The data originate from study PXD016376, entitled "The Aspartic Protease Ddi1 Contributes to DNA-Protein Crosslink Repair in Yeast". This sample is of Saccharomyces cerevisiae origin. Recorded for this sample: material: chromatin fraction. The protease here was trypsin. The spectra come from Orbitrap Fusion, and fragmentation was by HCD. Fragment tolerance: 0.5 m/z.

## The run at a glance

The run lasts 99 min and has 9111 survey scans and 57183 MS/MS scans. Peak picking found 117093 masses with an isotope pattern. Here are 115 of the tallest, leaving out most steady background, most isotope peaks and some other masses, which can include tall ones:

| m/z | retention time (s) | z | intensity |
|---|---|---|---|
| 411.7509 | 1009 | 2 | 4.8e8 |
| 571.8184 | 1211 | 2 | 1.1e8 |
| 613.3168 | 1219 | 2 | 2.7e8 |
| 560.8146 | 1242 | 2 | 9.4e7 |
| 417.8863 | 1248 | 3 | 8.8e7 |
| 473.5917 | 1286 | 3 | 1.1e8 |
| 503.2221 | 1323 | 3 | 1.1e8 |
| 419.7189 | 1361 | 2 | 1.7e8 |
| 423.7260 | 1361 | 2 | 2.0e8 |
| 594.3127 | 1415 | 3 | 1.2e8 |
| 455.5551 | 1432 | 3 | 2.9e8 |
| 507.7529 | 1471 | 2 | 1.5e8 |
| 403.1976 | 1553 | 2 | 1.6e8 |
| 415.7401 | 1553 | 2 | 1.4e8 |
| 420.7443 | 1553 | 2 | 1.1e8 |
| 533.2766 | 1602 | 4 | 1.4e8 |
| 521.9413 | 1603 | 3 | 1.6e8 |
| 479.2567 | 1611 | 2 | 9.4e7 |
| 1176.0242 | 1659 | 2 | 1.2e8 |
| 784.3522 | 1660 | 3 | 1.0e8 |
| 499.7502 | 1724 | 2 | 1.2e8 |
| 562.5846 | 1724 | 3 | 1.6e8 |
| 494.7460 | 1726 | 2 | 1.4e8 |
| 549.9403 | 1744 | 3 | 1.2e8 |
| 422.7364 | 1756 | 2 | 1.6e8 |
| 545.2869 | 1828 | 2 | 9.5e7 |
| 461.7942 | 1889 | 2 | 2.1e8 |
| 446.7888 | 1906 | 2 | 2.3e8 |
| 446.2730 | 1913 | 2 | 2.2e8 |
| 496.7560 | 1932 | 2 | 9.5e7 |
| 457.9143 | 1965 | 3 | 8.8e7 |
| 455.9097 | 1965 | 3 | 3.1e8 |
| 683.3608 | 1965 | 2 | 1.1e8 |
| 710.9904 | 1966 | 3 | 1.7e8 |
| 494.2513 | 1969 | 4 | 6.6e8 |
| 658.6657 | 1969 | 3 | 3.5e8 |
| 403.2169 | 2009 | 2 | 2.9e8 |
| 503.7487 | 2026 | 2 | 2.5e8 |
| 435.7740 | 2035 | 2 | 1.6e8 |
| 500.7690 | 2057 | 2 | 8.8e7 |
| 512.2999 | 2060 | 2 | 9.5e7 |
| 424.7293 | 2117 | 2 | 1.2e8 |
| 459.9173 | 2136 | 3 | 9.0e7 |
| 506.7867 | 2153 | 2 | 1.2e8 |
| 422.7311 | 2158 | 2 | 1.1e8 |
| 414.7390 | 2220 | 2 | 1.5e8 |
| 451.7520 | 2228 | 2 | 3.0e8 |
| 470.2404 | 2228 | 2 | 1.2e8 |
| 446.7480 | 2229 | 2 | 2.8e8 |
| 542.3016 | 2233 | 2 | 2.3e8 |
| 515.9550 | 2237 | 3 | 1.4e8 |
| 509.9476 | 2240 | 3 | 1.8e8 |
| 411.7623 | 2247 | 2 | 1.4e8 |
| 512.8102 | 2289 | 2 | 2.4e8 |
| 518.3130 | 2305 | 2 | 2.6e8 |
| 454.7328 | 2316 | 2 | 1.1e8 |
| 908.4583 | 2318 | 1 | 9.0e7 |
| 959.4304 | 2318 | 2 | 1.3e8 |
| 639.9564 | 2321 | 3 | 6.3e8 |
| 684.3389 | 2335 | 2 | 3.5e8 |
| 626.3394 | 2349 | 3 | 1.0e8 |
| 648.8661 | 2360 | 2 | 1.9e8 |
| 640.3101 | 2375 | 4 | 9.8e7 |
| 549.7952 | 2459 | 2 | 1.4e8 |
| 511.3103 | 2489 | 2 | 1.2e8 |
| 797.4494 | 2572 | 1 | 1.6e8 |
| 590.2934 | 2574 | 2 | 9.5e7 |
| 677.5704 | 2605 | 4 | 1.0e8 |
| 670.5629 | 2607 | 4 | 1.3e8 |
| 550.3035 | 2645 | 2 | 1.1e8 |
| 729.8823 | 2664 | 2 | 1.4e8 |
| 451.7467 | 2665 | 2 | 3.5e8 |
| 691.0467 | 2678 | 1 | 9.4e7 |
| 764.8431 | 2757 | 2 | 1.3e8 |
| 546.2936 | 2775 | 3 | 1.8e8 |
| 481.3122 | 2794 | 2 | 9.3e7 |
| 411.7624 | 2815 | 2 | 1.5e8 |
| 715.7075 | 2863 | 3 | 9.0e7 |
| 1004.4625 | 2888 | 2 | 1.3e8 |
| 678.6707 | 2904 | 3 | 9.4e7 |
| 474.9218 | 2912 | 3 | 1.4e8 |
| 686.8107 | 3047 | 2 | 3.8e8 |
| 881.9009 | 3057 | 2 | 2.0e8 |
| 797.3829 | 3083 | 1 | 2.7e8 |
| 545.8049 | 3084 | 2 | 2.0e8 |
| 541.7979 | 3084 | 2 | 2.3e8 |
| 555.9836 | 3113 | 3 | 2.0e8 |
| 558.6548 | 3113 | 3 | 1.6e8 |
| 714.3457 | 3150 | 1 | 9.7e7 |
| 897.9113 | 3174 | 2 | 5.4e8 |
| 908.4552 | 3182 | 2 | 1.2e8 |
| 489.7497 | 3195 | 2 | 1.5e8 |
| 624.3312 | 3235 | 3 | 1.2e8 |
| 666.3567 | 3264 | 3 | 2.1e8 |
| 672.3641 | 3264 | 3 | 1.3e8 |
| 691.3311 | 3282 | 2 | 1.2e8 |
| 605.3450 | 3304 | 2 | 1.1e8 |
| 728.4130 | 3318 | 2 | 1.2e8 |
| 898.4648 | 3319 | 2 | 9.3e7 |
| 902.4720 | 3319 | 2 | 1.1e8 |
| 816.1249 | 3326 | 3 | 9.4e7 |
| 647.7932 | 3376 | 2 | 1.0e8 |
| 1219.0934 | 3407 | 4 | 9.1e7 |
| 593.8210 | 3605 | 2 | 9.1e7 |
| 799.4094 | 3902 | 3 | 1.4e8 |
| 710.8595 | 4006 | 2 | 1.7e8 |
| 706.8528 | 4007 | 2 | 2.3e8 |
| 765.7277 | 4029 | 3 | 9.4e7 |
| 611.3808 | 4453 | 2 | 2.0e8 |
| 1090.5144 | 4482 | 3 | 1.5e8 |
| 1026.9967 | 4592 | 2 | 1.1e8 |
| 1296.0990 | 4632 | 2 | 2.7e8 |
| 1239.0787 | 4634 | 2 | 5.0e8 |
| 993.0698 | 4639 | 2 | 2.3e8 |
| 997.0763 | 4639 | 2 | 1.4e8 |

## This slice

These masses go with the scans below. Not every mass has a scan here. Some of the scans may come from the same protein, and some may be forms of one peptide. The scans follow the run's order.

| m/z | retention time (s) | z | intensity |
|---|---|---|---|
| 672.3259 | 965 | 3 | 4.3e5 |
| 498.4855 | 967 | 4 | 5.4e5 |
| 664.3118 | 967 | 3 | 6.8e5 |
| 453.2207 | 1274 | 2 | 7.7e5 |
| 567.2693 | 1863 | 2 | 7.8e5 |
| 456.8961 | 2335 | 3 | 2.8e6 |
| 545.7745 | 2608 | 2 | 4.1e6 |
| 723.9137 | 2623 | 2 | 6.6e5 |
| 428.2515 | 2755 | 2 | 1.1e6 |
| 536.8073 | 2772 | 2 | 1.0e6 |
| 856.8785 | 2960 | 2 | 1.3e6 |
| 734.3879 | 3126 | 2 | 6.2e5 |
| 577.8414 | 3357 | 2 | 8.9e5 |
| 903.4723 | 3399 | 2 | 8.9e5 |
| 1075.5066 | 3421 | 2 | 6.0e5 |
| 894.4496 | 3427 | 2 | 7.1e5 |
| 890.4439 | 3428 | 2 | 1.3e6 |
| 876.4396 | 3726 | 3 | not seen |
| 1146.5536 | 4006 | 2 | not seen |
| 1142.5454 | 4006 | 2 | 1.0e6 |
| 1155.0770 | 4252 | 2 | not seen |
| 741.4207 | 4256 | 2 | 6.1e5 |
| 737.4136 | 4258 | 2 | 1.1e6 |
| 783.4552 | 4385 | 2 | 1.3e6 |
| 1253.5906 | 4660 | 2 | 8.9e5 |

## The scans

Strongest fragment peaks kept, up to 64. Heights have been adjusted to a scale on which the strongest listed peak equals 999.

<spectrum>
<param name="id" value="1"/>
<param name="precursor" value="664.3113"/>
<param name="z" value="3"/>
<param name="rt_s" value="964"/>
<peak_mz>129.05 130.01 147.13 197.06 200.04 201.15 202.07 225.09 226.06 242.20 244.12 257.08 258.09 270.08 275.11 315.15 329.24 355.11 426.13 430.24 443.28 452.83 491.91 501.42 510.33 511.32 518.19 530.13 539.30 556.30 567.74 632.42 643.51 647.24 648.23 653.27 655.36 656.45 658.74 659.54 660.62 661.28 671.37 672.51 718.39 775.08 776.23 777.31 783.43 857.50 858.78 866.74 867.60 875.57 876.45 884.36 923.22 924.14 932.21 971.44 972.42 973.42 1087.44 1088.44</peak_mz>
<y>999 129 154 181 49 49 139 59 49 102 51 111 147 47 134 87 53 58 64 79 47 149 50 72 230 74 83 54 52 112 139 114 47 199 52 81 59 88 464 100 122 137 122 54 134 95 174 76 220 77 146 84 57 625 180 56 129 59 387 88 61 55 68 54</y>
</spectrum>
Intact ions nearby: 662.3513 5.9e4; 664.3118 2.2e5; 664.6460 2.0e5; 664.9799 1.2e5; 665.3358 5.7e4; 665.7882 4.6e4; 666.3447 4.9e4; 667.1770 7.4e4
Rank 1: KISNIDADDDKEENEQK (confident, 99%)
Source protein: Non-histone protein 10 (NHP10, Q03435)
Ions assigned:
129.05: y1-H2O
875.57: y15^2
932.21: y16^2
510.33: y8^2
647.24: y5
776.23: y6
147.13: y1
452.83: y7^2
258.09: y2-NH3
858.78: b15^2
567.74: y9^2
661.28: y11^2
275.11: y2
718.39: y12^2
671.37: b6
556.30: b5
257.08: y2-H2O
242.20: b2
775.08: y13^2
518.19: y4
653.27: b6-H2O
857.50: b8
777.31: y6+i
1087.44: b10
426.13: b4-NH3
225.09: b2-NH3
1088.44: b10+i
672.51: b6+i
329.24: b3
539.30: b5-NH3
648.23: y5+i
443.28: b4

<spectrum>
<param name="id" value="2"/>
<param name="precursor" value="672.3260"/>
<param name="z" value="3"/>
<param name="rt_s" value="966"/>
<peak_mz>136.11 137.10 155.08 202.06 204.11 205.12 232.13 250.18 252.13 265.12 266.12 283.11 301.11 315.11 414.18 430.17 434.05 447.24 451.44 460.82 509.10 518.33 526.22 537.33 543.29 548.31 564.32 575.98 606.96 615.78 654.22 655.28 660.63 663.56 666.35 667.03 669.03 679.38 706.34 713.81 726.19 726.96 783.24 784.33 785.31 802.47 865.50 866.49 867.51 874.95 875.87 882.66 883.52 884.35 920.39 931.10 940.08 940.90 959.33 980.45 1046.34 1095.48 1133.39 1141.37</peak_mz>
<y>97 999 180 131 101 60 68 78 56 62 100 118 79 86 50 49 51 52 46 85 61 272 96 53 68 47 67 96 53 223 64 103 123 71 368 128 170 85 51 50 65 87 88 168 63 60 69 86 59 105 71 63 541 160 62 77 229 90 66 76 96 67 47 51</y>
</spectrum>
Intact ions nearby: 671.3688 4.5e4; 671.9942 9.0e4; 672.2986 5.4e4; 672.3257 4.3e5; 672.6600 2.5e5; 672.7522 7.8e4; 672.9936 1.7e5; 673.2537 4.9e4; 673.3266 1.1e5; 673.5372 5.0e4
Rank 1: K(+8.01)ISNIDADDDK(+8.01)EENEQK(+8.01) (confident, 99%)
Source protein: Non-histone protein 10 (NHP10, Q03435)
Ions assigned:
137.10: y1-H2O
883.52: y15^2
666.35: parent-H2O^3
518.33: y8^2
940.08: y16^2
155.08: y1
669.03: y11^2
784.33: y6
283.11: y2
655.28: y5
266.12: y2-NH3
575.98: y9^2
526.22: y4
783.24: y13^2
460.82: y7^2
679.38: b6
250.18: b2
980.45: b9
865.50: b8
232.13: b2-H2O
1095.48: b10
564.32: b5
726.19: y12^2
785.31: y6+i
920.39: y7
265.12: y2-H2O
802.47: b14^2
548.31: b10^2

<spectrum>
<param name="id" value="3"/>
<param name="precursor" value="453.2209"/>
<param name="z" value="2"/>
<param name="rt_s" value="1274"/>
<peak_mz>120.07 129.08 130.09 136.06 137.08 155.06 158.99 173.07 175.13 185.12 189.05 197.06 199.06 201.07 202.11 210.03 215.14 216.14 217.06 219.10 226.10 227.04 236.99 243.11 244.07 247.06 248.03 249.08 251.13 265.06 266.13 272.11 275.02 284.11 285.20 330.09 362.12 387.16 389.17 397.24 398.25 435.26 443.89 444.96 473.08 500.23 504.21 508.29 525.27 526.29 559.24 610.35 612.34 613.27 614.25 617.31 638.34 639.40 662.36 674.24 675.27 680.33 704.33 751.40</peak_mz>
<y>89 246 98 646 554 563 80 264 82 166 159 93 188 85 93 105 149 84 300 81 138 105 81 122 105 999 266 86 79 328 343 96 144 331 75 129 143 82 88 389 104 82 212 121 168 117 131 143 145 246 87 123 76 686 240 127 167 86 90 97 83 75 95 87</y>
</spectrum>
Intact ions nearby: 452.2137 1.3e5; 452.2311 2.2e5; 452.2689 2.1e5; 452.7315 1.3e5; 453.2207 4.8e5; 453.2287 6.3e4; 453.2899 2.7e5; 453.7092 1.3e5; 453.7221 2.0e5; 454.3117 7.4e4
Rank 1: EYSELEK(+8.01) (confident, 99%)
Source protein: Nuclear migration protein NUM1 (NUM1, Q00402)
Ions assigned:
613.27: y5
136.06: Y immonium
155.06: y1
397.24: y3
266.13: y2-H2O
284.11: y2
265.06: a2
526.29: y4
614.25: y5+i
275.02: b2-H2O
362.12: b3-H2O
398.25: y3+i

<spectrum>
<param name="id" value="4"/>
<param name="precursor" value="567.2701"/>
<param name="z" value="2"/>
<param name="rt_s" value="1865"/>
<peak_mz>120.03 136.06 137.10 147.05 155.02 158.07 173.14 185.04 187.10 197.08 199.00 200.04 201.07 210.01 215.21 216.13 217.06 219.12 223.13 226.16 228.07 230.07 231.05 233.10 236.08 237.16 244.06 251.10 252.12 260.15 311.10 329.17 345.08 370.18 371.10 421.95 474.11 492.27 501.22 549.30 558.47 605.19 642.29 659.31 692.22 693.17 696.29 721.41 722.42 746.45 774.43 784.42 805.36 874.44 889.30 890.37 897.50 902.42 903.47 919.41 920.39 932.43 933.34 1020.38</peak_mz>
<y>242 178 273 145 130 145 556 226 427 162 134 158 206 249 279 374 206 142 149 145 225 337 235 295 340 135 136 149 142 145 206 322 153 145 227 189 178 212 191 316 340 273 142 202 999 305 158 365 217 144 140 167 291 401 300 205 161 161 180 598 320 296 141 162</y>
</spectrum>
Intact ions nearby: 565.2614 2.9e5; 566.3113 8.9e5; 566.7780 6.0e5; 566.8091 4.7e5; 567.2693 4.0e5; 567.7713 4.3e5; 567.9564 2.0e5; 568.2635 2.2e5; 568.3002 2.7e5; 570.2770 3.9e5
Rank 1: LTNLSMEC(+57.02)R(+10.01) (confident, 99%)
Source protein: Nuclear migration protein NUM1 (NUM1, Q00402)
Ions assigned:
692.22: y5
919.41: y7
187.10: a2
558.47: parent-H2O^2
329.17: b3
920.39: y7+i
693.17: y5+i
932.43: b8-NH3
805.36: y6
215.21: b2
605.19: y4
185.04: y1
311.10: b3-H2O
474.11: y3
197.08: b2-H2O
1020.38: y8
902.42: y7-NH3
345.08: y2
642.29: b6-H2O
933.34: b8-NH3+i

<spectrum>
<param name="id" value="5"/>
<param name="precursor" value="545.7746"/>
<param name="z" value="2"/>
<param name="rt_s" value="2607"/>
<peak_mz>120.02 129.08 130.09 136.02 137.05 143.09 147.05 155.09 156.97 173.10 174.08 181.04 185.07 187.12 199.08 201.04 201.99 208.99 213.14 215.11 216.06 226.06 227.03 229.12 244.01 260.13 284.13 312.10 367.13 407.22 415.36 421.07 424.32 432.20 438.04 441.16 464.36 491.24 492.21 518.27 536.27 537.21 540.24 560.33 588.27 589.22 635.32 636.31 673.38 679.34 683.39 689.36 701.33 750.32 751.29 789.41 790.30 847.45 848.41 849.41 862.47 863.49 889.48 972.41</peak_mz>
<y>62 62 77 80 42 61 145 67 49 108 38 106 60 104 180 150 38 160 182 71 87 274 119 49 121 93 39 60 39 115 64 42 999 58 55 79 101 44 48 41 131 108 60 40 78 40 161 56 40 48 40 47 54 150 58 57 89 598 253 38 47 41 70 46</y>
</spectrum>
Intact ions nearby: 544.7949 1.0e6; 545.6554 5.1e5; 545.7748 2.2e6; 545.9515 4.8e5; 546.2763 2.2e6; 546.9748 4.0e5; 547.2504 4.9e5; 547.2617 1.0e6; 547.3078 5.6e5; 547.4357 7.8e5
Rank 1: ENPDVEFLK (confident, 99%)
Source protein: Nuclear migration protein NUM1 (NUM1, Q00402)
Ions assigned:
424.32: y7^2
847.45: y7
226.06: b2-H2O
848.41: y7+i
635.32: y5
750.32: y6
147.05: y1
536.27: y4
244.01: b2
407.22: y3
260.13: y2
216.06: a2
130.09: y1-NH3
120.02: F immonium
129.08: y1-H2O
751.29: y6+i
636.31: y5+i
438.04: b4-H2O
518.27: y4-H2O

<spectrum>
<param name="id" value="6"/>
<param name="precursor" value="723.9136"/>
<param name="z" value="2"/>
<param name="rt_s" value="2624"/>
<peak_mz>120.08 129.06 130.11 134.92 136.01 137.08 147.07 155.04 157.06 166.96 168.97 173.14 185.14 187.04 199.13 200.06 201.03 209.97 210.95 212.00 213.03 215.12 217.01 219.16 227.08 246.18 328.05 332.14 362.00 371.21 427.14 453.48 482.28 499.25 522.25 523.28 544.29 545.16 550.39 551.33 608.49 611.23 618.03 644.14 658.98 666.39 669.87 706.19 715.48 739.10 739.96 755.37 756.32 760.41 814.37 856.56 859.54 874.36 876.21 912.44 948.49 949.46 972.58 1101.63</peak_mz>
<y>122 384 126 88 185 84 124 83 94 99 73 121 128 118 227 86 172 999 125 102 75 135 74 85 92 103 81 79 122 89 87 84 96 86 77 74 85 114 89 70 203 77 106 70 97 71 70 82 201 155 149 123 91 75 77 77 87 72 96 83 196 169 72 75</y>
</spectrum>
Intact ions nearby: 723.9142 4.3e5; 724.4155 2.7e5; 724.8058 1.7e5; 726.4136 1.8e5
Rank 1: KLEQPSLEYLVK (probable, 90%)
Source protein: Nuclear migration protein NUM1 (NUM1, Q00402)
Ions assigned:
129.06: y1-H2O
948.49: y8
136.01: Y immonium
147.07: y1
246.18: y2
482.28: b4-NH3
371.21: b3
499.25: b4
522.25: y4
666.39: b6-NH3

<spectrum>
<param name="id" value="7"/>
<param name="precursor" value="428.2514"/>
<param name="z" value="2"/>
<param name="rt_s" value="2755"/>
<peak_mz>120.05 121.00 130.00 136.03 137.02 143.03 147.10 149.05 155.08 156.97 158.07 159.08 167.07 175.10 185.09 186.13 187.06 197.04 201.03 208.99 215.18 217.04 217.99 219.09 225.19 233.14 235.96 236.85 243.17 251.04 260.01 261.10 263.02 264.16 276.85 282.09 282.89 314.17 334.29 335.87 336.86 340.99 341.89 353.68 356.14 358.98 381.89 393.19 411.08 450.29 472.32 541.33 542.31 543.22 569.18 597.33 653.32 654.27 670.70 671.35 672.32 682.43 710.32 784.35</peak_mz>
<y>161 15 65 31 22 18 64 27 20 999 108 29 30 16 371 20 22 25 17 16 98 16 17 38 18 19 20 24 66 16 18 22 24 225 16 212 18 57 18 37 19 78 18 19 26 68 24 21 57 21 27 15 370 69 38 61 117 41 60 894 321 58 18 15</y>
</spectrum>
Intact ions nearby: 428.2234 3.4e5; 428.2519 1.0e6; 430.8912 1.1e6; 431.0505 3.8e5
Rank 1: IAEAPNLK (possible, 50%)
Source protein: Formate dehydrogenase 1 (FDH1, Q08911) (or a close relative), if the peptide is right
Ions assigned:
156.97: a2
671.35: y6
185.09: b2
542.31: y5
672.32: y6+i
653.32: y6-H2O
543.22: y5+i
243.17: y2-NH3
130.00: y1-NH3
147.10: y1
314.17: b3
167.07: b2-H2O
356.14: y3-H2O

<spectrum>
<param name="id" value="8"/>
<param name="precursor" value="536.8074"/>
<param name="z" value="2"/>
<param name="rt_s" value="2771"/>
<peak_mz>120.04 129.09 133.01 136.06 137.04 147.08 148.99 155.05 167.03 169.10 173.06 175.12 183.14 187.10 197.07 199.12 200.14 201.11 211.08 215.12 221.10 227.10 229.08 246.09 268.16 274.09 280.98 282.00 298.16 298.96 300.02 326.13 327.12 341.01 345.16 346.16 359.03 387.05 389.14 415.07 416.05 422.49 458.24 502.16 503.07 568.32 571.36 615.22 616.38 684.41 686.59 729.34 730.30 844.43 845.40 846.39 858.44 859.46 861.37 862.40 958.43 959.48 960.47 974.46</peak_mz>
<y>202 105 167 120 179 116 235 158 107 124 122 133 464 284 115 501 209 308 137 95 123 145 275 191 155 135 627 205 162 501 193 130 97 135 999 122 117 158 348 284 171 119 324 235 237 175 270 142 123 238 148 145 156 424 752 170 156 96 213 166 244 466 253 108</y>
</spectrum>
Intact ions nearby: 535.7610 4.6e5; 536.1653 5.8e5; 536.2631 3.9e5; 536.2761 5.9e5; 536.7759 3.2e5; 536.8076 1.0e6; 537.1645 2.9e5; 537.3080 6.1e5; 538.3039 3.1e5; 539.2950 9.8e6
Rank 1: IDC(+57.02)LIIPTK (confident, 99%)
Source protein: Nuclear migration protein NUM1 (NUM1, Q00402)
Ions assigned:
345.16: y3
959.48: y8
844.43: y7
389.14: b3
458.24: y4
201.11: a2
229.08: b2
571.36: y5
960.47: y8+i
684.41: y6
502.16: b4
615.22: b5
211.08: b2-H2O
147.08: y1
129.09: y1-H2O

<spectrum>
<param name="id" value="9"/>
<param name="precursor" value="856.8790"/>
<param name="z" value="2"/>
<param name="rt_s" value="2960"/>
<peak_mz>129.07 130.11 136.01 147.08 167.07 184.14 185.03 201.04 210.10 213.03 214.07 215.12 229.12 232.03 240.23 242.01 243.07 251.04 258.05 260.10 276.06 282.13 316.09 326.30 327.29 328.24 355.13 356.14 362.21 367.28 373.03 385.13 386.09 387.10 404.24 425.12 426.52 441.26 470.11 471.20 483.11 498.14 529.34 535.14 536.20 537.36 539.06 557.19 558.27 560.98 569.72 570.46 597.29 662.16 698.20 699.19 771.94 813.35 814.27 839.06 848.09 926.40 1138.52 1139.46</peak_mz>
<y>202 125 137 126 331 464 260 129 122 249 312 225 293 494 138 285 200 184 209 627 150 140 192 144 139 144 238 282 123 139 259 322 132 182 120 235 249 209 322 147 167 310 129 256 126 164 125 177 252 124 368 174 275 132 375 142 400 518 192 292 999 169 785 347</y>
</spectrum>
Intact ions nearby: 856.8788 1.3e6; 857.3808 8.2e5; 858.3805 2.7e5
Rank 1: QMIDSPDIDYMQEK (confident, 99%)
Source protein: Nuclear migration protein NUM1 (NUM1, Q00402)
Ions assigned:
848.09: parent-H2O^2
1138.52: y9
260.10: b2
813.35: y6
232.03: a2
698.20: y5
569.72: y9^2
1139.46: y9+i
470.11: b4-H2O
242.01: b2-H2O
356.14: b3-NH3
373.03: b3
535.14: y4
558.27: b5-NH3
355.13: b3-H2O
258.05: y2-H2O
129.07: y1-H2O
814.27: y6+i
387.10: y3-NH3
557.19: b5-H2O
926.40: y7
276.06: y2
699.19: y5+i
136.01: Y immonium
147.08: y1
404.24: y3

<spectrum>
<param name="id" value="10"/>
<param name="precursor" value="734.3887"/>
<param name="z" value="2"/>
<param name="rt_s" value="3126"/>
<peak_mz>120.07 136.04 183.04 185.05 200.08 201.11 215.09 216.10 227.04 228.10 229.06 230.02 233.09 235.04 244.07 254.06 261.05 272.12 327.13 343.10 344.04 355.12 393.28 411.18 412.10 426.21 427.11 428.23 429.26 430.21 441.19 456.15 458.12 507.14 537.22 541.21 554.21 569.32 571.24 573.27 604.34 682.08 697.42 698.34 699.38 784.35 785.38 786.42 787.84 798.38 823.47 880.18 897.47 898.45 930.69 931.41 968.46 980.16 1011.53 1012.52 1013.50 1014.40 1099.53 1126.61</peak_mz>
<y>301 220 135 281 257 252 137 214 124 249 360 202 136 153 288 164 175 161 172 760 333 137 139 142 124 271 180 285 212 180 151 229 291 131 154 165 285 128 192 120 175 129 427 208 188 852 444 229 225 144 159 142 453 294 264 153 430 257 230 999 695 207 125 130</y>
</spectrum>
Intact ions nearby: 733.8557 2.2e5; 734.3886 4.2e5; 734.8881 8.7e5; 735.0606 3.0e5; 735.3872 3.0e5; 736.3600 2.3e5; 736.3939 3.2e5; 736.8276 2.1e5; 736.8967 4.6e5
Rank 1: IDNIDISGVDLQR(+10.01) (confident, 99%)
Source protein: ATP-dependent bile acid permease (YBT1, P32386)
Ions assigned:
1012.52: y9
784.35: y7
343.10: b3
1013.50: y9+i
897.47: y8
785.38: y7+i
697.42: y6
229.06: b2
898.45: y8+i
428.23: a4
554.21: b5-NH3
185.05: y1
426.21: y3
456.15: b4
698.34: y6+i
571.24: b5
541.21: y4

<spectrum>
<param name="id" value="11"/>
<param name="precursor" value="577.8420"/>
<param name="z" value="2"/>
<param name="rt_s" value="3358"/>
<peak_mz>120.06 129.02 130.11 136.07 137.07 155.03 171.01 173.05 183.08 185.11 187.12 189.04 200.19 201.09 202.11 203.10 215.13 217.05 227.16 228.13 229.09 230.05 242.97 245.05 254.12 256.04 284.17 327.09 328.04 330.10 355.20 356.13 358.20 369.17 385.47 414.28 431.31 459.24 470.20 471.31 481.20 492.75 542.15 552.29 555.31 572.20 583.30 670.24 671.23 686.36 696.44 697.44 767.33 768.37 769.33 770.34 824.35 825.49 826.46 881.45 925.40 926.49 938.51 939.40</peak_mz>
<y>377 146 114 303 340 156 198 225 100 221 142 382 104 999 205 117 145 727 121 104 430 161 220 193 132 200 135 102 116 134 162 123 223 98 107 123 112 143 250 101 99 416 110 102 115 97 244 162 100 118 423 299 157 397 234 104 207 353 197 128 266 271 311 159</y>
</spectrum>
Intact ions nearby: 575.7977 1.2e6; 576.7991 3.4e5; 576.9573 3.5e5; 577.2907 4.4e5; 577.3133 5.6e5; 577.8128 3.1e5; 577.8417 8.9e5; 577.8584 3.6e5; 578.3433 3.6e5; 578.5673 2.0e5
Rank 1: TDLEILTLTK(+8.01) (confident, 99%)
Source protein: Nuclear migration protein NUM1 (NUM1, Q00402)
Ions assigned:
217.05: b2
696.44: y6
768.37: b7-H2O
189.04: a2
825.49: y7
137.07: y1-H2O
938.51: y8
470.20: y4
583.30: y5
769.33: b7-H2O+i
256.04: y2
826.46: y7+i
939.40: y8+i
155.03: y1
459.24: b4
330.10: b3
881.45: b8-H2O
471.31: y4+i
369.17: y3
572.20: b5

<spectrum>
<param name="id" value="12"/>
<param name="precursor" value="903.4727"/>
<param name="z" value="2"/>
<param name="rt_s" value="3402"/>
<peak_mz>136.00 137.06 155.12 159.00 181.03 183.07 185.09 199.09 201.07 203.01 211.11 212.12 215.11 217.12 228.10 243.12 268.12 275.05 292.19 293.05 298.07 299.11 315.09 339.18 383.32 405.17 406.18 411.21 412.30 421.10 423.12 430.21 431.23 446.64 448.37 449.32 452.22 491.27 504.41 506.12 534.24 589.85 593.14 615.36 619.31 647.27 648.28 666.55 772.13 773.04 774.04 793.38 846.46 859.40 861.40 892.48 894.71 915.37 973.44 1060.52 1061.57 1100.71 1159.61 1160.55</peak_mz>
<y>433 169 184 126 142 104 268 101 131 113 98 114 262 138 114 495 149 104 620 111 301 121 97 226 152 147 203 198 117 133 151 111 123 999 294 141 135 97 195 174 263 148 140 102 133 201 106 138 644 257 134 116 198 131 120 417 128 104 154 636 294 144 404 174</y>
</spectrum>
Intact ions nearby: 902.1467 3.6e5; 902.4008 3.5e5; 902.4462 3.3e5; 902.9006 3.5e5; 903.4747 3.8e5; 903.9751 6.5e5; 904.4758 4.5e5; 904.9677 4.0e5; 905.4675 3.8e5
Rank 1: LEYQIVSNDEYIALK(+8.01) (confident, 99%)
Source protein: Nuclear migration protein NUM1 (NUM1, Q00402)
Ions assigned:
1060.52: y9
243.12: b2
136.00: Y immonium
1159.61: y10
1061.57: y9+i
534.24: b4
215.11: a2
339.18: y3
406.18: b3
647.27: b5
155.12: y1
1160.55: y10+i
973.44: y8
268.12: y2
452.22: y4
619.31: a5
859.40: y7
894.71: parent-H2O^2
430.21: y7^2
648.28: b5+i
615.36: y5

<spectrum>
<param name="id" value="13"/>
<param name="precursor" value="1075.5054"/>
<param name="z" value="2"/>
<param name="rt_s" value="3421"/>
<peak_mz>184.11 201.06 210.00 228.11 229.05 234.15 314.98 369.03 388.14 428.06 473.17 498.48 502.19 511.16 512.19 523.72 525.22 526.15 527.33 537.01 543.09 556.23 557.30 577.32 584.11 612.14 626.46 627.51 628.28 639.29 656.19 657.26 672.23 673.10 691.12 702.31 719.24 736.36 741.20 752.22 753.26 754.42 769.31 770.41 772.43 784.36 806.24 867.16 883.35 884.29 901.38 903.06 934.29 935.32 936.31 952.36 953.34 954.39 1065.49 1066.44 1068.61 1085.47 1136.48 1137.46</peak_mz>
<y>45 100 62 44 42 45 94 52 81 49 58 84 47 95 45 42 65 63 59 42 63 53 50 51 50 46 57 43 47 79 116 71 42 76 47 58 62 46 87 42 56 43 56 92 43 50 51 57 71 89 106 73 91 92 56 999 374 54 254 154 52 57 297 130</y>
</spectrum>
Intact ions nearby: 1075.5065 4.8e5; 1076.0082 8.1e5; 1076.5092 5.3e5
Rank 1: EVAENLNMIALPNDDNYSK (confident, 99%)
Source protein: Nuclear migration protein NUM1 (NUM1, Q00402)
Ions assigned:
952.36: y8
953.34: y8+i
1136.48: y10
1065.49: y9
1137.46: y10+i
656.19: b6
901.38: b8
201.06: a2
511.16: y4
935.32: y8-NH3
770.41: b7
934.29: y8-H2O
884.29: b8-NH3
741.20: y6
639.29: b6-NH3
883.35: b8-H2O
525.22: b5-H2O
543.09: b5
1085.47: b10
753.26: b7-NH3
936.31: y8-NH3+i
1068.61: b10-NH3
628.28: a6
234.15: y2
752.22: b7-H2O

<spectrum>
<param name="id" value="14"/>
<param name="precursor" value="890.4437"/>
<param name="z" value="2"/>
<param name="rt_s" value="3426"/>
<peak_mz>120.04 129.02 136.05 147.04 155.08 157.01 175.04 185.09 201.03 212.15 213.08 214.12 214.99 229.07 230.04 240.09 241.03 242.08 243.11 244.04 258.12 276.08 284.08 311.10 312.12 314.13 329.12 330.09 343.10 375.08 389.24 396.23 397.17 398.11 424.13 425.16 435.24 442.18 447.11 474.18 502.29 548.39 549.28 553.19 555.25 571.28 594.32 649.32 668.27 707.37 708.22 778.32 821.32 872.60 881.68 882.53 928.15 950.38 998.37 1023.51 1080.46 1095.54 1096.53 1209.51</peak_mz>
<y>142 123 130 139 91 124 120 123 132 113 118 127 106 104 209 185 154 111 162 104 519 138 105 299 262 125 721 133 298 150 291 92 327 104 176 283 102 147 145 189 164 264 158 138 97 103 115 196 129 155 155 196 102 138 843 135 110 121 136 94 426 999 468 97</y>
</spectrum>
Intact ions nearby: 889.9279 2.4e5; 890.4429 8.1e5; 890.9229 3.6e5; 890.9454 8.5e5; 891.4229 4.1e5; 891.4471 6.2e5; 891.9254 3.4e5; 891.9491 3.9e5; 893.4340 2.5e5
Rank 1: QEAIENPGYEFILEK (confident, 99%)
Source protein: Nuclear migration protein NUM1 (NUM1, Q00402)
Ions assigned:
1095.54: y9
881.68: parent-H2O^2
329.12: b3
258.12: b2
1096.53: y9+i
311.10: b3-H2O
389.24: y3
425.16: b4-NH3
548.39: y9^2
230.04: a2
778.32: y6
649.32: y5
240.09: b2-H2O
424.13: b4-H2O
502.29: y4
442.18: b4
120.04: F immonium
147.04: y1
553.19: b5-H2O
276.08: y2
998.37: y8
136.05: Y immonium
668.27: b6-NH3
129.02: y1-H2O
571.28: b5
821.32: b8-H2O
1209.51: y10

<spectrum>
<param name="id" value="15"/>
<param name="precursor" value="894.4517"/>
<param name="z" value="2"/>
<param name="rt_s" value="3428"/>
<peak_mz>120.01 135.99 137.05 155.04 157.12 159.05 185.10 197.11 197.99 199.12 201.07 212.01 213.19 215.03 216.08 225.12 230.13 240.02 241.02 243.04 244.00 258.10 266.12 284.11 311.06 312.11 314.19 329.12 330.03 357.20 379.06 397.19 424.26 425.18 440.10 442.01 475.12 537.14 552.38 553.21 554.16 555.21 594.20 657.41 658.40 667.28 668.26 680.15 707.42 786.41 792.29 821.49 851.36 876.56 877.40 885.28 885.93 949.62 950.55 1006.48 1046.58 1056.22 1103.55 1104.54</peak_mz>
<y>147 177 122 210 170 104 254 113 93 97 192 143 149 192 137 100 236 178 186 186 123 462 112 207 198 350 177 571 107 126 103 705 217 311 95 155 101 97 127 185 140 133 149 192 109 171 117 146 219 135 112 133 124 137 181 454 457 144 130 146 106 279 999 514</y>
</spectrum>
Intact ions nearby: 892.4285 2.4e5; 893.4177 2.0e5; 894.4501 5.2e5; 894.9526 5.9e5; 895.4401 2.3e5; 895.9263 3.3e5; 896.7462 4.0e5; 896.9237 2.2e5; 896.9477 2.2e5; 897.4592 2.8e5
Compared with scan 14, this peptide measures about 8.02 Da heavier. Recurring here: that scan's b2 and b3. Moved by the same mass: scan 14's y1 to 155.04, y2 to 284.11, y3 to 397.19, y5 to 657.41, y6 to 786.41.
Rank 1: QEAIENPGYEFILEK(+8.01) (confident, 99%)
Source protein: Nuclear migration protein NUM1 (NUM1, Q00402)
Ions assigned:
1103.55: y9
397.19: y3
329.12: b3
1104.54: y9+i
258.10: b2
885.28: parent-H2O^2
312.11: b3-NH3
425.18: b4-NH3
230.13: a2
424.26: b4-H2O
155.04: y1
284.11: y2
311.06: b3-H2O
657.41: y5
241.02: b2-NH3
553.21: b5-H2O
240.02: b2-H2O
135.99: Y immonium
667.28: b6-H2O
120.01: F immonium
1006.48: y8
949.62: y7
786.41: y6
552.38: y9^2
266.12: y2-H2O
658.40: y5+i

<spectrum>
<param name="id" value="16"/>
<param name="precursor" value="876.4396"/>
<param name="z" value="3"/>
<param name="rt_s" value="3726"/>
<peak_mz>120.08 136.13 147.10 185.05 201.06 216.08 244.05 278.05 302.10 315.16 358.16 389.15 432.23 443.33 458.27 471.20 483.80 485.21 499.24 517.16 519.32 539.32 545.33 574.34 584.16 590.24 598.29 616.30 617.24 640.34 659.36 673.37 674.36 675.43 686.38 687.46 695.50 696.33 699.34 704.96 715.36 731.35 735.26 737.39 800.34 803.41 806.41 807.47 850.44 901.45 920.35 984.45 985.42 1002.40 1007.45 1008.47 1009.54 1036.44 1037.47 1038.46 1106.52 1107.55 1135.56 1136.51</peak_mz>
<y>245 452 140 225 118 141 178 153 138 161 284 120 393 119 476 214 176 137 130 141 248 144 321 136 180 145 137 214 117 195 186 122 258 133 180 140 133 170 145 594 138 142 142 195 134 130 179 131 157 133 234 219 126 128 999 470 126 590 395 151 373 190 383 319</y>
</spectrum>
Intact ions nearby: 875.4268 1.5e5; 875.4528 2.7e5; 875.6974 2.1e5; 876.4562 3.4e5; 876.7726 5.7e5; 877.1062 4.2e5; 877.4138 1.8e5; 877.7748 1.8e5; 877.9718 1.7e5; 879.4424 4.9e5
Rank 1: GYHIIDTTTYNELVSNFNSPTLK (confident, 99%)
Source protein: Nuclear migration protein NUM1 (NUM1, Q00402)
Ions assigned:
1007.45: y9
704.96: b12^2
458.27: y4
1008.47: y9+i
136.13: Y immonium
1135.56: y20^2
1106.52: y10
545.33: y5
358.16: b3
120.08: F immonium
920.35: y8
984.45: b9-H2O
471.20: b4
640.34: b11^2
1107.55: y10+i
659.36: y6
584.16: b5
806.41: y7
699.34: b6
147.10: y1
800.34: b7
901.45: b8
1002.40: b9
985.42: b9-H2O+i

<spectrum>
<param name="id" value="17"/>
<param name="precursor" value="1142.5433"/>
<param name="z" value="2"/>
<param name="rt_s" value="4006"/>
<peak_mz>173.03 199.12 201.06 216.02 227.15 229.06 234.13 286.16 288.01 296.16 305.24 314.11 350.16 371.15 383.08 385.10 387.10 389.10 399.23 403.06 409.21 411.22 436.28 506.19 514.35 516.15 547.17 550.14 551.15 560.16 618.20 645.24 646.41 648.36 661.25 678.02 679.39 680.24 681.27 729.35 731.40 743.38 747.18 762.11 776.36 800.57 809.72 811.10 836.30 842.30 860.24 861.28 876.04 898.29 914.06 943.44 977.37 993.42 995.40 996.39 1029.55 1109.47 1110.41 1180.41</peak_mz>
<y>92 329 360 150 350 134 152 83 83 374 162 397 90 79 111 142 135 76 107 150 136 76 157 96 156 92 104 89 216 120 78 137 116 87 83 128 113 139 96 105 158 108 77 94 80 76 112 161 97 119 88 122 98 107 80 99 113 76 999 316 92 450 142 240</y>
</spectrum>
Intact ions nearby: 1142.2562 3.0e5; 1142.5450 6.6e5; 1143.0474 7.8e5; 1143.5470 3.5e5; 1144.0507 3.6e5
Rank 1: IISISDFNTLANPSMEDMASK (confident, 99%)
Source protein: Nuclear migration protein NUM1 (NUM1, Q00402)
Ions assigned:
995.40: y9
1109.47: y10
314.11: b3
296.16: b3-H2O
227.15: b2
199.12: a2
996.39: y9+i
1180.41: y11
551.15: y5
305.24: y3
811.10: y7
436.28: y4
514.35: b5
234.13: y2
216.02: y2-H2O
1110.41: y10+i
680.24: y6
409.21: b4-H2O
399.23: a4
898.29: y8
1029.55: y19^2
286.16: a3
776.36: b7

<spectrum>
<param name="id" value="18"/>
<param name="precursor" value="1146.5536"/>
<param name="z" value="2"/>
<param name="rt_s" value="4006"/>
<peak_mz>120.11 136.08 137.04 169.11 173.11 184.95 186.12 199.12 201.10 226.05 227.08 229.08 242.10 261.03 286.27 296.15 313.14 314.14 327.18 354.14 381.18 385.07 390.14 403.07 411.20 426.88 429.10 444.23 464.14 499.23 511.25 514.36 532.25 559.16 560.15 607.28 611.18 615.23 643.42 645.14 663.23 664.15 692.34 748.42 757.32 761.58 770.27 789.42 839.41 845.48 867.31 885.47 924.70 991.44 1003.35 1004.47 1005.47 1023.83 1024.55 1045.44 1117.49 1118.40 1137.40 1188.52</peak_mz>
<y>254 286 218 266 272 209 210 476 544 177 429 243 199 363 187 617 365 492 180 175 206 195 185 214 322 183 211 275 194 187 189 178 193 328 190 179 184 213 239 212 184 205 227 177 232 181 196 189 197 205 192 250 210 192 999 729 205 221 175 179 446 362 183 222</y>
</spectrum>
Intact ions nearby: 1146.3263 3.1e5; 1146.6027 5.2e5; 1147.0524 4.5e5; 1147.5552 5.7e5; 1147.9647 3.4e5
Compared with scan 17, the neutral mass is about 8.02 Da heavier. Recurring here: that scan's b2, b3 and b5. Moved by the same mass: scan 17's y2 to 242.10, y3 to 313.14, y4 to 444.23, y5 to 559.16, y9 to 1003.35.
Rank 1: IISISDFNTLANPSMEDMASK(+8.01) (confident, 99%)
Source protein: Nuclear migration protein NUM1 (NUM1, Q00402)
Ions assigned:
1003.35: y9
1004.47: y9+i
296.15: b3-H2O
314.14: b3
199.12: a2
1117.49: y10
227.08: b2
313.14: y3
1118.40: y10+i
559.16: y5
444.23: y4
120.11: F immonium
1188.52: y11
242.10: y2
991.44: b9
286.27: a3
1137.40: parent-H2O^2
514.36: b5
748.42: a7

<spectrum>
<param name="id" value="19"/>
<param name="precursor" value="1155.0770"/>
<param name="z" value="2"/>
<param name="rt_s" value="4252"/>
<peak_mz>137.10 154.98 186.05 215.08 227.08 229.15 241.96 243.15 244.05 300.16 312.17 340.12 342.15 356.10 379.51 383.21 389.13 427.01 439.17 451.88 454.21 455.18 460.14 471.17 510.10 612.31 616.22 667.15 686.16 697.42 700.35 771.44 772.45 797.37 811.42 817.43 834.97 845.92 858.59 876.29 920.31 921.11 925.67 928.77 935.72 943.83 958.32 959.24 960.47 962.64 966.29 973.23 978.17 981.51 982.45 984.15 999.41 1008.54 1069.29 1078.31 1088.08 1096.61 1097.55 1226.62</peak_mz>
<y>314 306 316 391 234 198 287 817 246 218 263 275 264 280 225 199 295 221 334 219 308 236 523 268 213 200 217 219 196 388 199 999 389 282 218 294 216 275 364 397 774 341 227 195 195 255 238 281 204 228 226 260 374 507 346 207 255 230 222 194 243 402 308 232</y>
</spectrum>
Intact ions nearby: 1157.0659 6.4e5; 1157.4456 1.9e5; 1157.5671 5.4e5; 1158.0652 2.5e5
Rank 1: IELDPELNC(+57.02)EDPLPTLASFK(+8.01) (confident, 99%)
Source protein: Non-histone protein 10 (NHP10, Q03435)
Ions assigned:
771.44: y7
243.15: b2
920.31: y16^2
460.14: y4
981.51: y9
1096.61: y10
215.08: a2
772.45: y7+i
697.42: b6
982.45: y9+i
137.10: y1-H2O
1097.55: y10+i
154.98: y1
389.13: y3
356.10: b3
471.17: b4

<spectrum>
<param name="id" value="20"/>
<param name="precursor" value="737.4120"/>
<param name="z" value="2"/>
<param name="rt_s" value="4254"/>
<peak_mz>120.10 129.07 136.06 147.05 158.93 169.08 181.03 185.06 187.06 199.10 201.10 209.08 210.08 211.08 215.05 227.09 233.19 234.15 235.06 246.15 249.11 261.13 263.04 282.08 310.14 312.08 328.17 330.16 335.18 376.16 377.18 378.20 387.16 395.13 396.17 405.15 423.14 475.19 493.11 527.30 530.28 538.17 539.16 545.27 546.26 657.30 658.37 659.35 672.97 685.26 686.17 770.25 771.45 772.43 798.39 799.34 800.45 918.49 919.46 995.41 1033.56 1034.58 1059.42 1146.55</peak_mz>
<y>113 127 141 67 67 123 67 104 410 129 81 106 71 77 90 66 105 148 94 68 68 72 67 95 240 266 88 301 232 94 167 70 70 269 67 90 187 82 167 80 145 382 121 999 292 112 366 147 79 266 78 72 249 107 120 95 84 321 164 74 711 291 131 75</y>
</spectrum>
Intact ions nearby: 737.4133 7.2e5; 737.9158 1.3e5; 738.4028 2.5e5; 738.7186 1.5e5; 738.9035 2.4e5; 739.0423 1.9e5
Rank 1: EPTIDFLLPLTSK (confident, 99%)
Source protein: Nuclear migration protein NUM1 (NUM1, Q00402)
Ions assigned:
545.27: y5
1033.56: y9
538.17: b5-H2O
658.37: y6
918.49: y8
330.16: y6^2
546.26: y5+i
1034.58: y9+i
685.26: b6-H2O
771.45: y7
310.14: b3-H2O
335.18: y3
423.14: b4-H2O
919.46: y8+i
234.15: y2
659.35: y6+i
199.10: a2
129.07: y1-H2O
539.16: b5-H2O+i
798.39: b7-H2O
120.10: F immonium
772.43: y7+i
209.08: b2-H2O
328.17: b3
527.30: y5-H2O
672.97: y12^2
686.17: b6-H2O+i
1146.55: y10
147.05: y1
227.09: b2

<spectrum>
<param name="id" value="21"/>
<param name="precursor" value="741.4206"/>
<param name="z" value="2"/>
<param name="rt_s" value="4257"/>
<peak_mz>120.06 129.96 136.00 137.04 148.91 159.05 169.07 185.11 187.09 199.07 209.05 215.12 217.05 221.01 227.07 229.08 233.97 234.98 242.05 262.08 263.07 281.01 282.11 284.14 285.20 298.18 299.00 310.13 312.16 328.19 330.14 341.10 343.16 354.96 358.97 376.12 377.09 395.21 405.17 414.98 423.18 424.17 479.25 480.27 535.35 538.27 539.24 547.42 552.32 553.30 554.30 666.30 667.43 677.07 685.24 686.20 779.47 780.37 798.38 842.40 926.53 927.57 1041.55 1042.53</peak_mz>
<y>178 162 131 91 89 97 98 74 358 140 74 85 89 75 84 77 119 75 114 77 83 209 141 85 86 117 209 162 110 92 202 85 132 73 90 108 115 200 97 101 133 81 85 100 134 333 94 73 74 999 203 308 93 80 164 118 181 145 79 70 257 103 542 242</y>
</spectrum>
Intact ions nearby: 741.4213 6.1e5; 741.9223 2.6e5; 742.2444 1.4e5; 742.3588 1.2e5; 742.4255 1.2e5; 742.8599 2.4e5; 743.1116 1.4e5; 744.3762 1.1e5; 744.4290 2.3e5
Against scan 20, the neutral mass is about 8.02 Da heavier. Shared peaks include scan 20's b2 and b3. Shifted by that mass: scan 20's y2 to 242.05, y3 to 343.16, y5 to 553.30, y6 to 666.30, y7 to 779.47.
Rank 1: EPTIDFLLPLTSK(+8.01) (confident, 99%)
Source protein: Nuclear migration protein NUM1 (NUM1, Q00402)
Ions assigned:
553.30: y5
1041.55: y9
538.27: b5-H2O
666.30: y6
926.53: y8
1042.53: y9+i
554.30: y5+i
779.47: y7
120.06: F immonium
685.24: b6-H2O
310.13: b3-H2O
199.07: a2
423.18: b4-H2O
343.16: y3
242.05: y2
927.57: y8+i
539.24: b5-H2O+i
667.43: y6+i
328.19: b3
227.07: b2
677.07: y12^2
798.38: b7-H2O
209.05: b2-H2O

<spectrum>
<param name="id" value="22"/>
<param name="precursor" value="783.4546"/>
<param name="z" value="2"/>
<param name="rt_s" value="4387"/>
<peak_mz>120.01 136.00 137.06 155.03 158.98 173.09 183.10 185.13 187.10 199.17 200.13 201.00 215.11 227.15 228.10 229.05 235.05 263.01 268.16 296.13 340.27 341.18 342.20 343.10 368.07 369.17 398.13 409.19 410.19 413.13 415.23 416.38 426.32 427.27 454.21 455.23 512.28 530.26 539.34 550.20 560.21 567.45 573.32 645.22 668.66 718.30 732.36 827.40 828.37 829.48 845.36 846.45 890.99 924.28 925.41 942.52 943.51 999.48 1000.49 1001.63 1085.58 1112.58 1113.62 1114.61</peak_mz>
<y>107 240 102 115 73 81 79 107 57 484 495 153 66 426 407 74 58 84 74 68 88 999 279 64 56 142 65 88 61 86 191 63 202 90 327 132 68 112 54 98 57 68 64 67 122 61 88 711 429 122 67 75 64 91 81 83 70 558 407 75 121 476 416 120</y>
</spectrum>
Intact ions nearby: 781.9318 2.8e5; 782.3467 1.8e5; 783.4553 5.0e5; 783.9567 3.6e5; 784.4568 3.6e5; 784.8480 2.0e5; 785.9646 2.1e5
Rank 1: ILNILGDPSIDFLK(+8.01) (confident, 99%)
Source protein: Nuclear migration protein NUM1 (NUM1, Q00402)
Ions assigned:
341.18: b3
827.40: y7
999.48: y9
199.17: a2
1112.58: y10
828.37: y7+i
227.15: b2
1113.62: y10+i
1000.49: y9+i
454.21: b4
426.32: a4
415.23: y3
455.23: b4+i
155.03: y1
530.26: y4
120.01: F immonium
550.20: b5-NH3
942.52: y8
268.16: y2
567.45: b5
512.28: y4-H2O
398.13: y3-NH3
416.38: y3+i
539.34: a5

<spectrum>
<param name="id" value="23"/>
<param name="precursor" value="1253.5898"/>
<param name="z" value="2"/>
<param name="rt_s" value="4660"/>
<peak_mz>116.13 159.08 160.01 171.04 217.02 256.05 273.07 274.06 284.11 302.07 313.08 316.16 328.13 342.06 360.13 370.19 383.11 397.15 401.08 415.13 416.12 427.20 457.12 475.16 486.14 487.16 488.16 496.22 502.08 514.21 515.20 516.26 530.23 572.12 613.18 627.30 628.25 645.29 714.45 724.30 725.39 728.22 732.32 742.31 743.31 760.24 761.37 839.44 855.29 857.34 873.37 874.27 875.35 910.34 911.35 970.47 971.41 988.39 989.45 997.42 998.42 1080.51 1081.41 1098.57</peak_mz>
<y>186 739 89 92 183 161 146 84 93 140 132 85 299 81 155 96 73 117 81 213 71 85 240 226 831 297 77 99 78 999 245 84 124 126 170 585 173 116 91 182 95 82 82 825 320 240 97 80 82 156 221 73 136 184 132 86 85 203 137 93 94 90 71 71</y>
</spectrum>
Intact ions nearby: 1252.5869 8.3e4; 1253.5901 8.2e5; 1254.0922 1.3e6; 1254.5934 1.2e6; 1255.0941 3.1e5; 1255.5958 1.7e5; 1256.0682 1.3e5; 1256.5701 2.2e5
Rank 1: not identified

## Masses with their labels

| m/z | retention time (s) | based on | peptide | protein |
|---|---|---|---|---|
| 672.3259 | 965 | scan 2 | K(+8.01)ISNIDADDDK(+8.01)EENEQK(+8.01) | NHP10 |
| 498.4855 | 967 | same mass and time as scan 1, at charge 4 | KISNIDADDDKEENEQK | NHP10 |
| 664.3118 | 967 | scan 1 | KISNIDADDDKEENEQK | NHP10 |
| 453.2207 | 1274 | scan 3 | EYSELEK(+8.01) | NUM1 |
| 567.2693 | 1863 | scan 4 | LTNLSMEC(+57.02)R(+10.01) | NUM1 |
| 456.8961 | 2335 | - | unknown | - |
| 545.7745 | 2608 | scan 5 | ENPDVEFLK | NUM1 |
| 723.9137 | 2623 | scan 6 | KLEQPSLEYLVK | NUM1 |
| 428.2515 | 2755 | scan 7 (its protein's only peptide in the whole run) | IAEAPNLK (uncertain) | FDH1 (or a close relative), if the peptide is right (rests on one peptide) |
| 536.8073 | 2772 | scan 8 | IDC(+57.02)LIIPTK | NUM1 |
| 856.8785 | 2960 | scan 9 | QMIDSPDIDYMQEK | NUM1 |
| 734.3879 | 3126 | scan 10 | IDNIDISGVDLQR(+10.01) | YBT1 |
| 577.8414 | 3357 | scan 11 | TDLEILTLTK(+8.01) | NUM1 |
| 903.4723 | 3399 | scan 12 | LEYQIVSNDEYIALK(+8.01) | NUM1 |
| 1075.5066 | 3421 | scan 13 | EVAENLNMIALPNDDNYSK | NUM1 |
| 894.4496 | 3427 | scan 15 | QEAIENPGYEFILEK(+8.01) | NUM1 |
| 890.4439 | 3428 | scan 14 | QEAIENPGYEFILEK | NUM1 |
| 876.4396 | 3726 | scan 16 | GYHIIDTTTYNELVSNFNSPTLK | NUM1 |
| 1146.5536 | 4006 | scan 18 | IISISDFNTLANPSMEDMASK(+8.01) | NUM1 |
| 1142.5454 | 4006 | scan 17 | IISISDFNTLANPSMEDMASK | NUM1 |
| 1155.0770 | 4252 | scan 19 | IELDPELNC(+57.02)EDPLPTLASFK(+8.01) | NHP10 |
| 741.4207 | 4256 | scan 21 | EPTIDFLLPLTSK(+8.01) | NUM1 |
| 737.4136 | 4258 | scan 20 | EPTIDFLLPLTSK | NUM1 |
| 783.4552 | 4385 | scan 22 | ILNILGDPSIDFLK(+8.01) | NUM1 |
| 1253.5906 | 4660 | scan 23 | unknown | - |

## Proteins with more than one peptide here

- Scans 1, 2 and 19: 2 peptides of Non-histone protein 10 (NHP10, Q03435). These scans cover residues 49-68 and 160-176 of its 203 residues.
- Scans 3, 4, 5, 6, 8, 9, 11, 12, 13, 14, 15, 16, 17, 18, 20, 21 and 22: 14 peptides of Nuclear migration protein NUM1 (NUM1, Q00402). These scans cover residues 167-175, 200-209, 380-398, 460-481, 758-766, 1364-1382, 1391-1411, 1415-1429, 1446-1468, 1657-1670, 1690-1704 and 1723-1736 of its 2748 residues.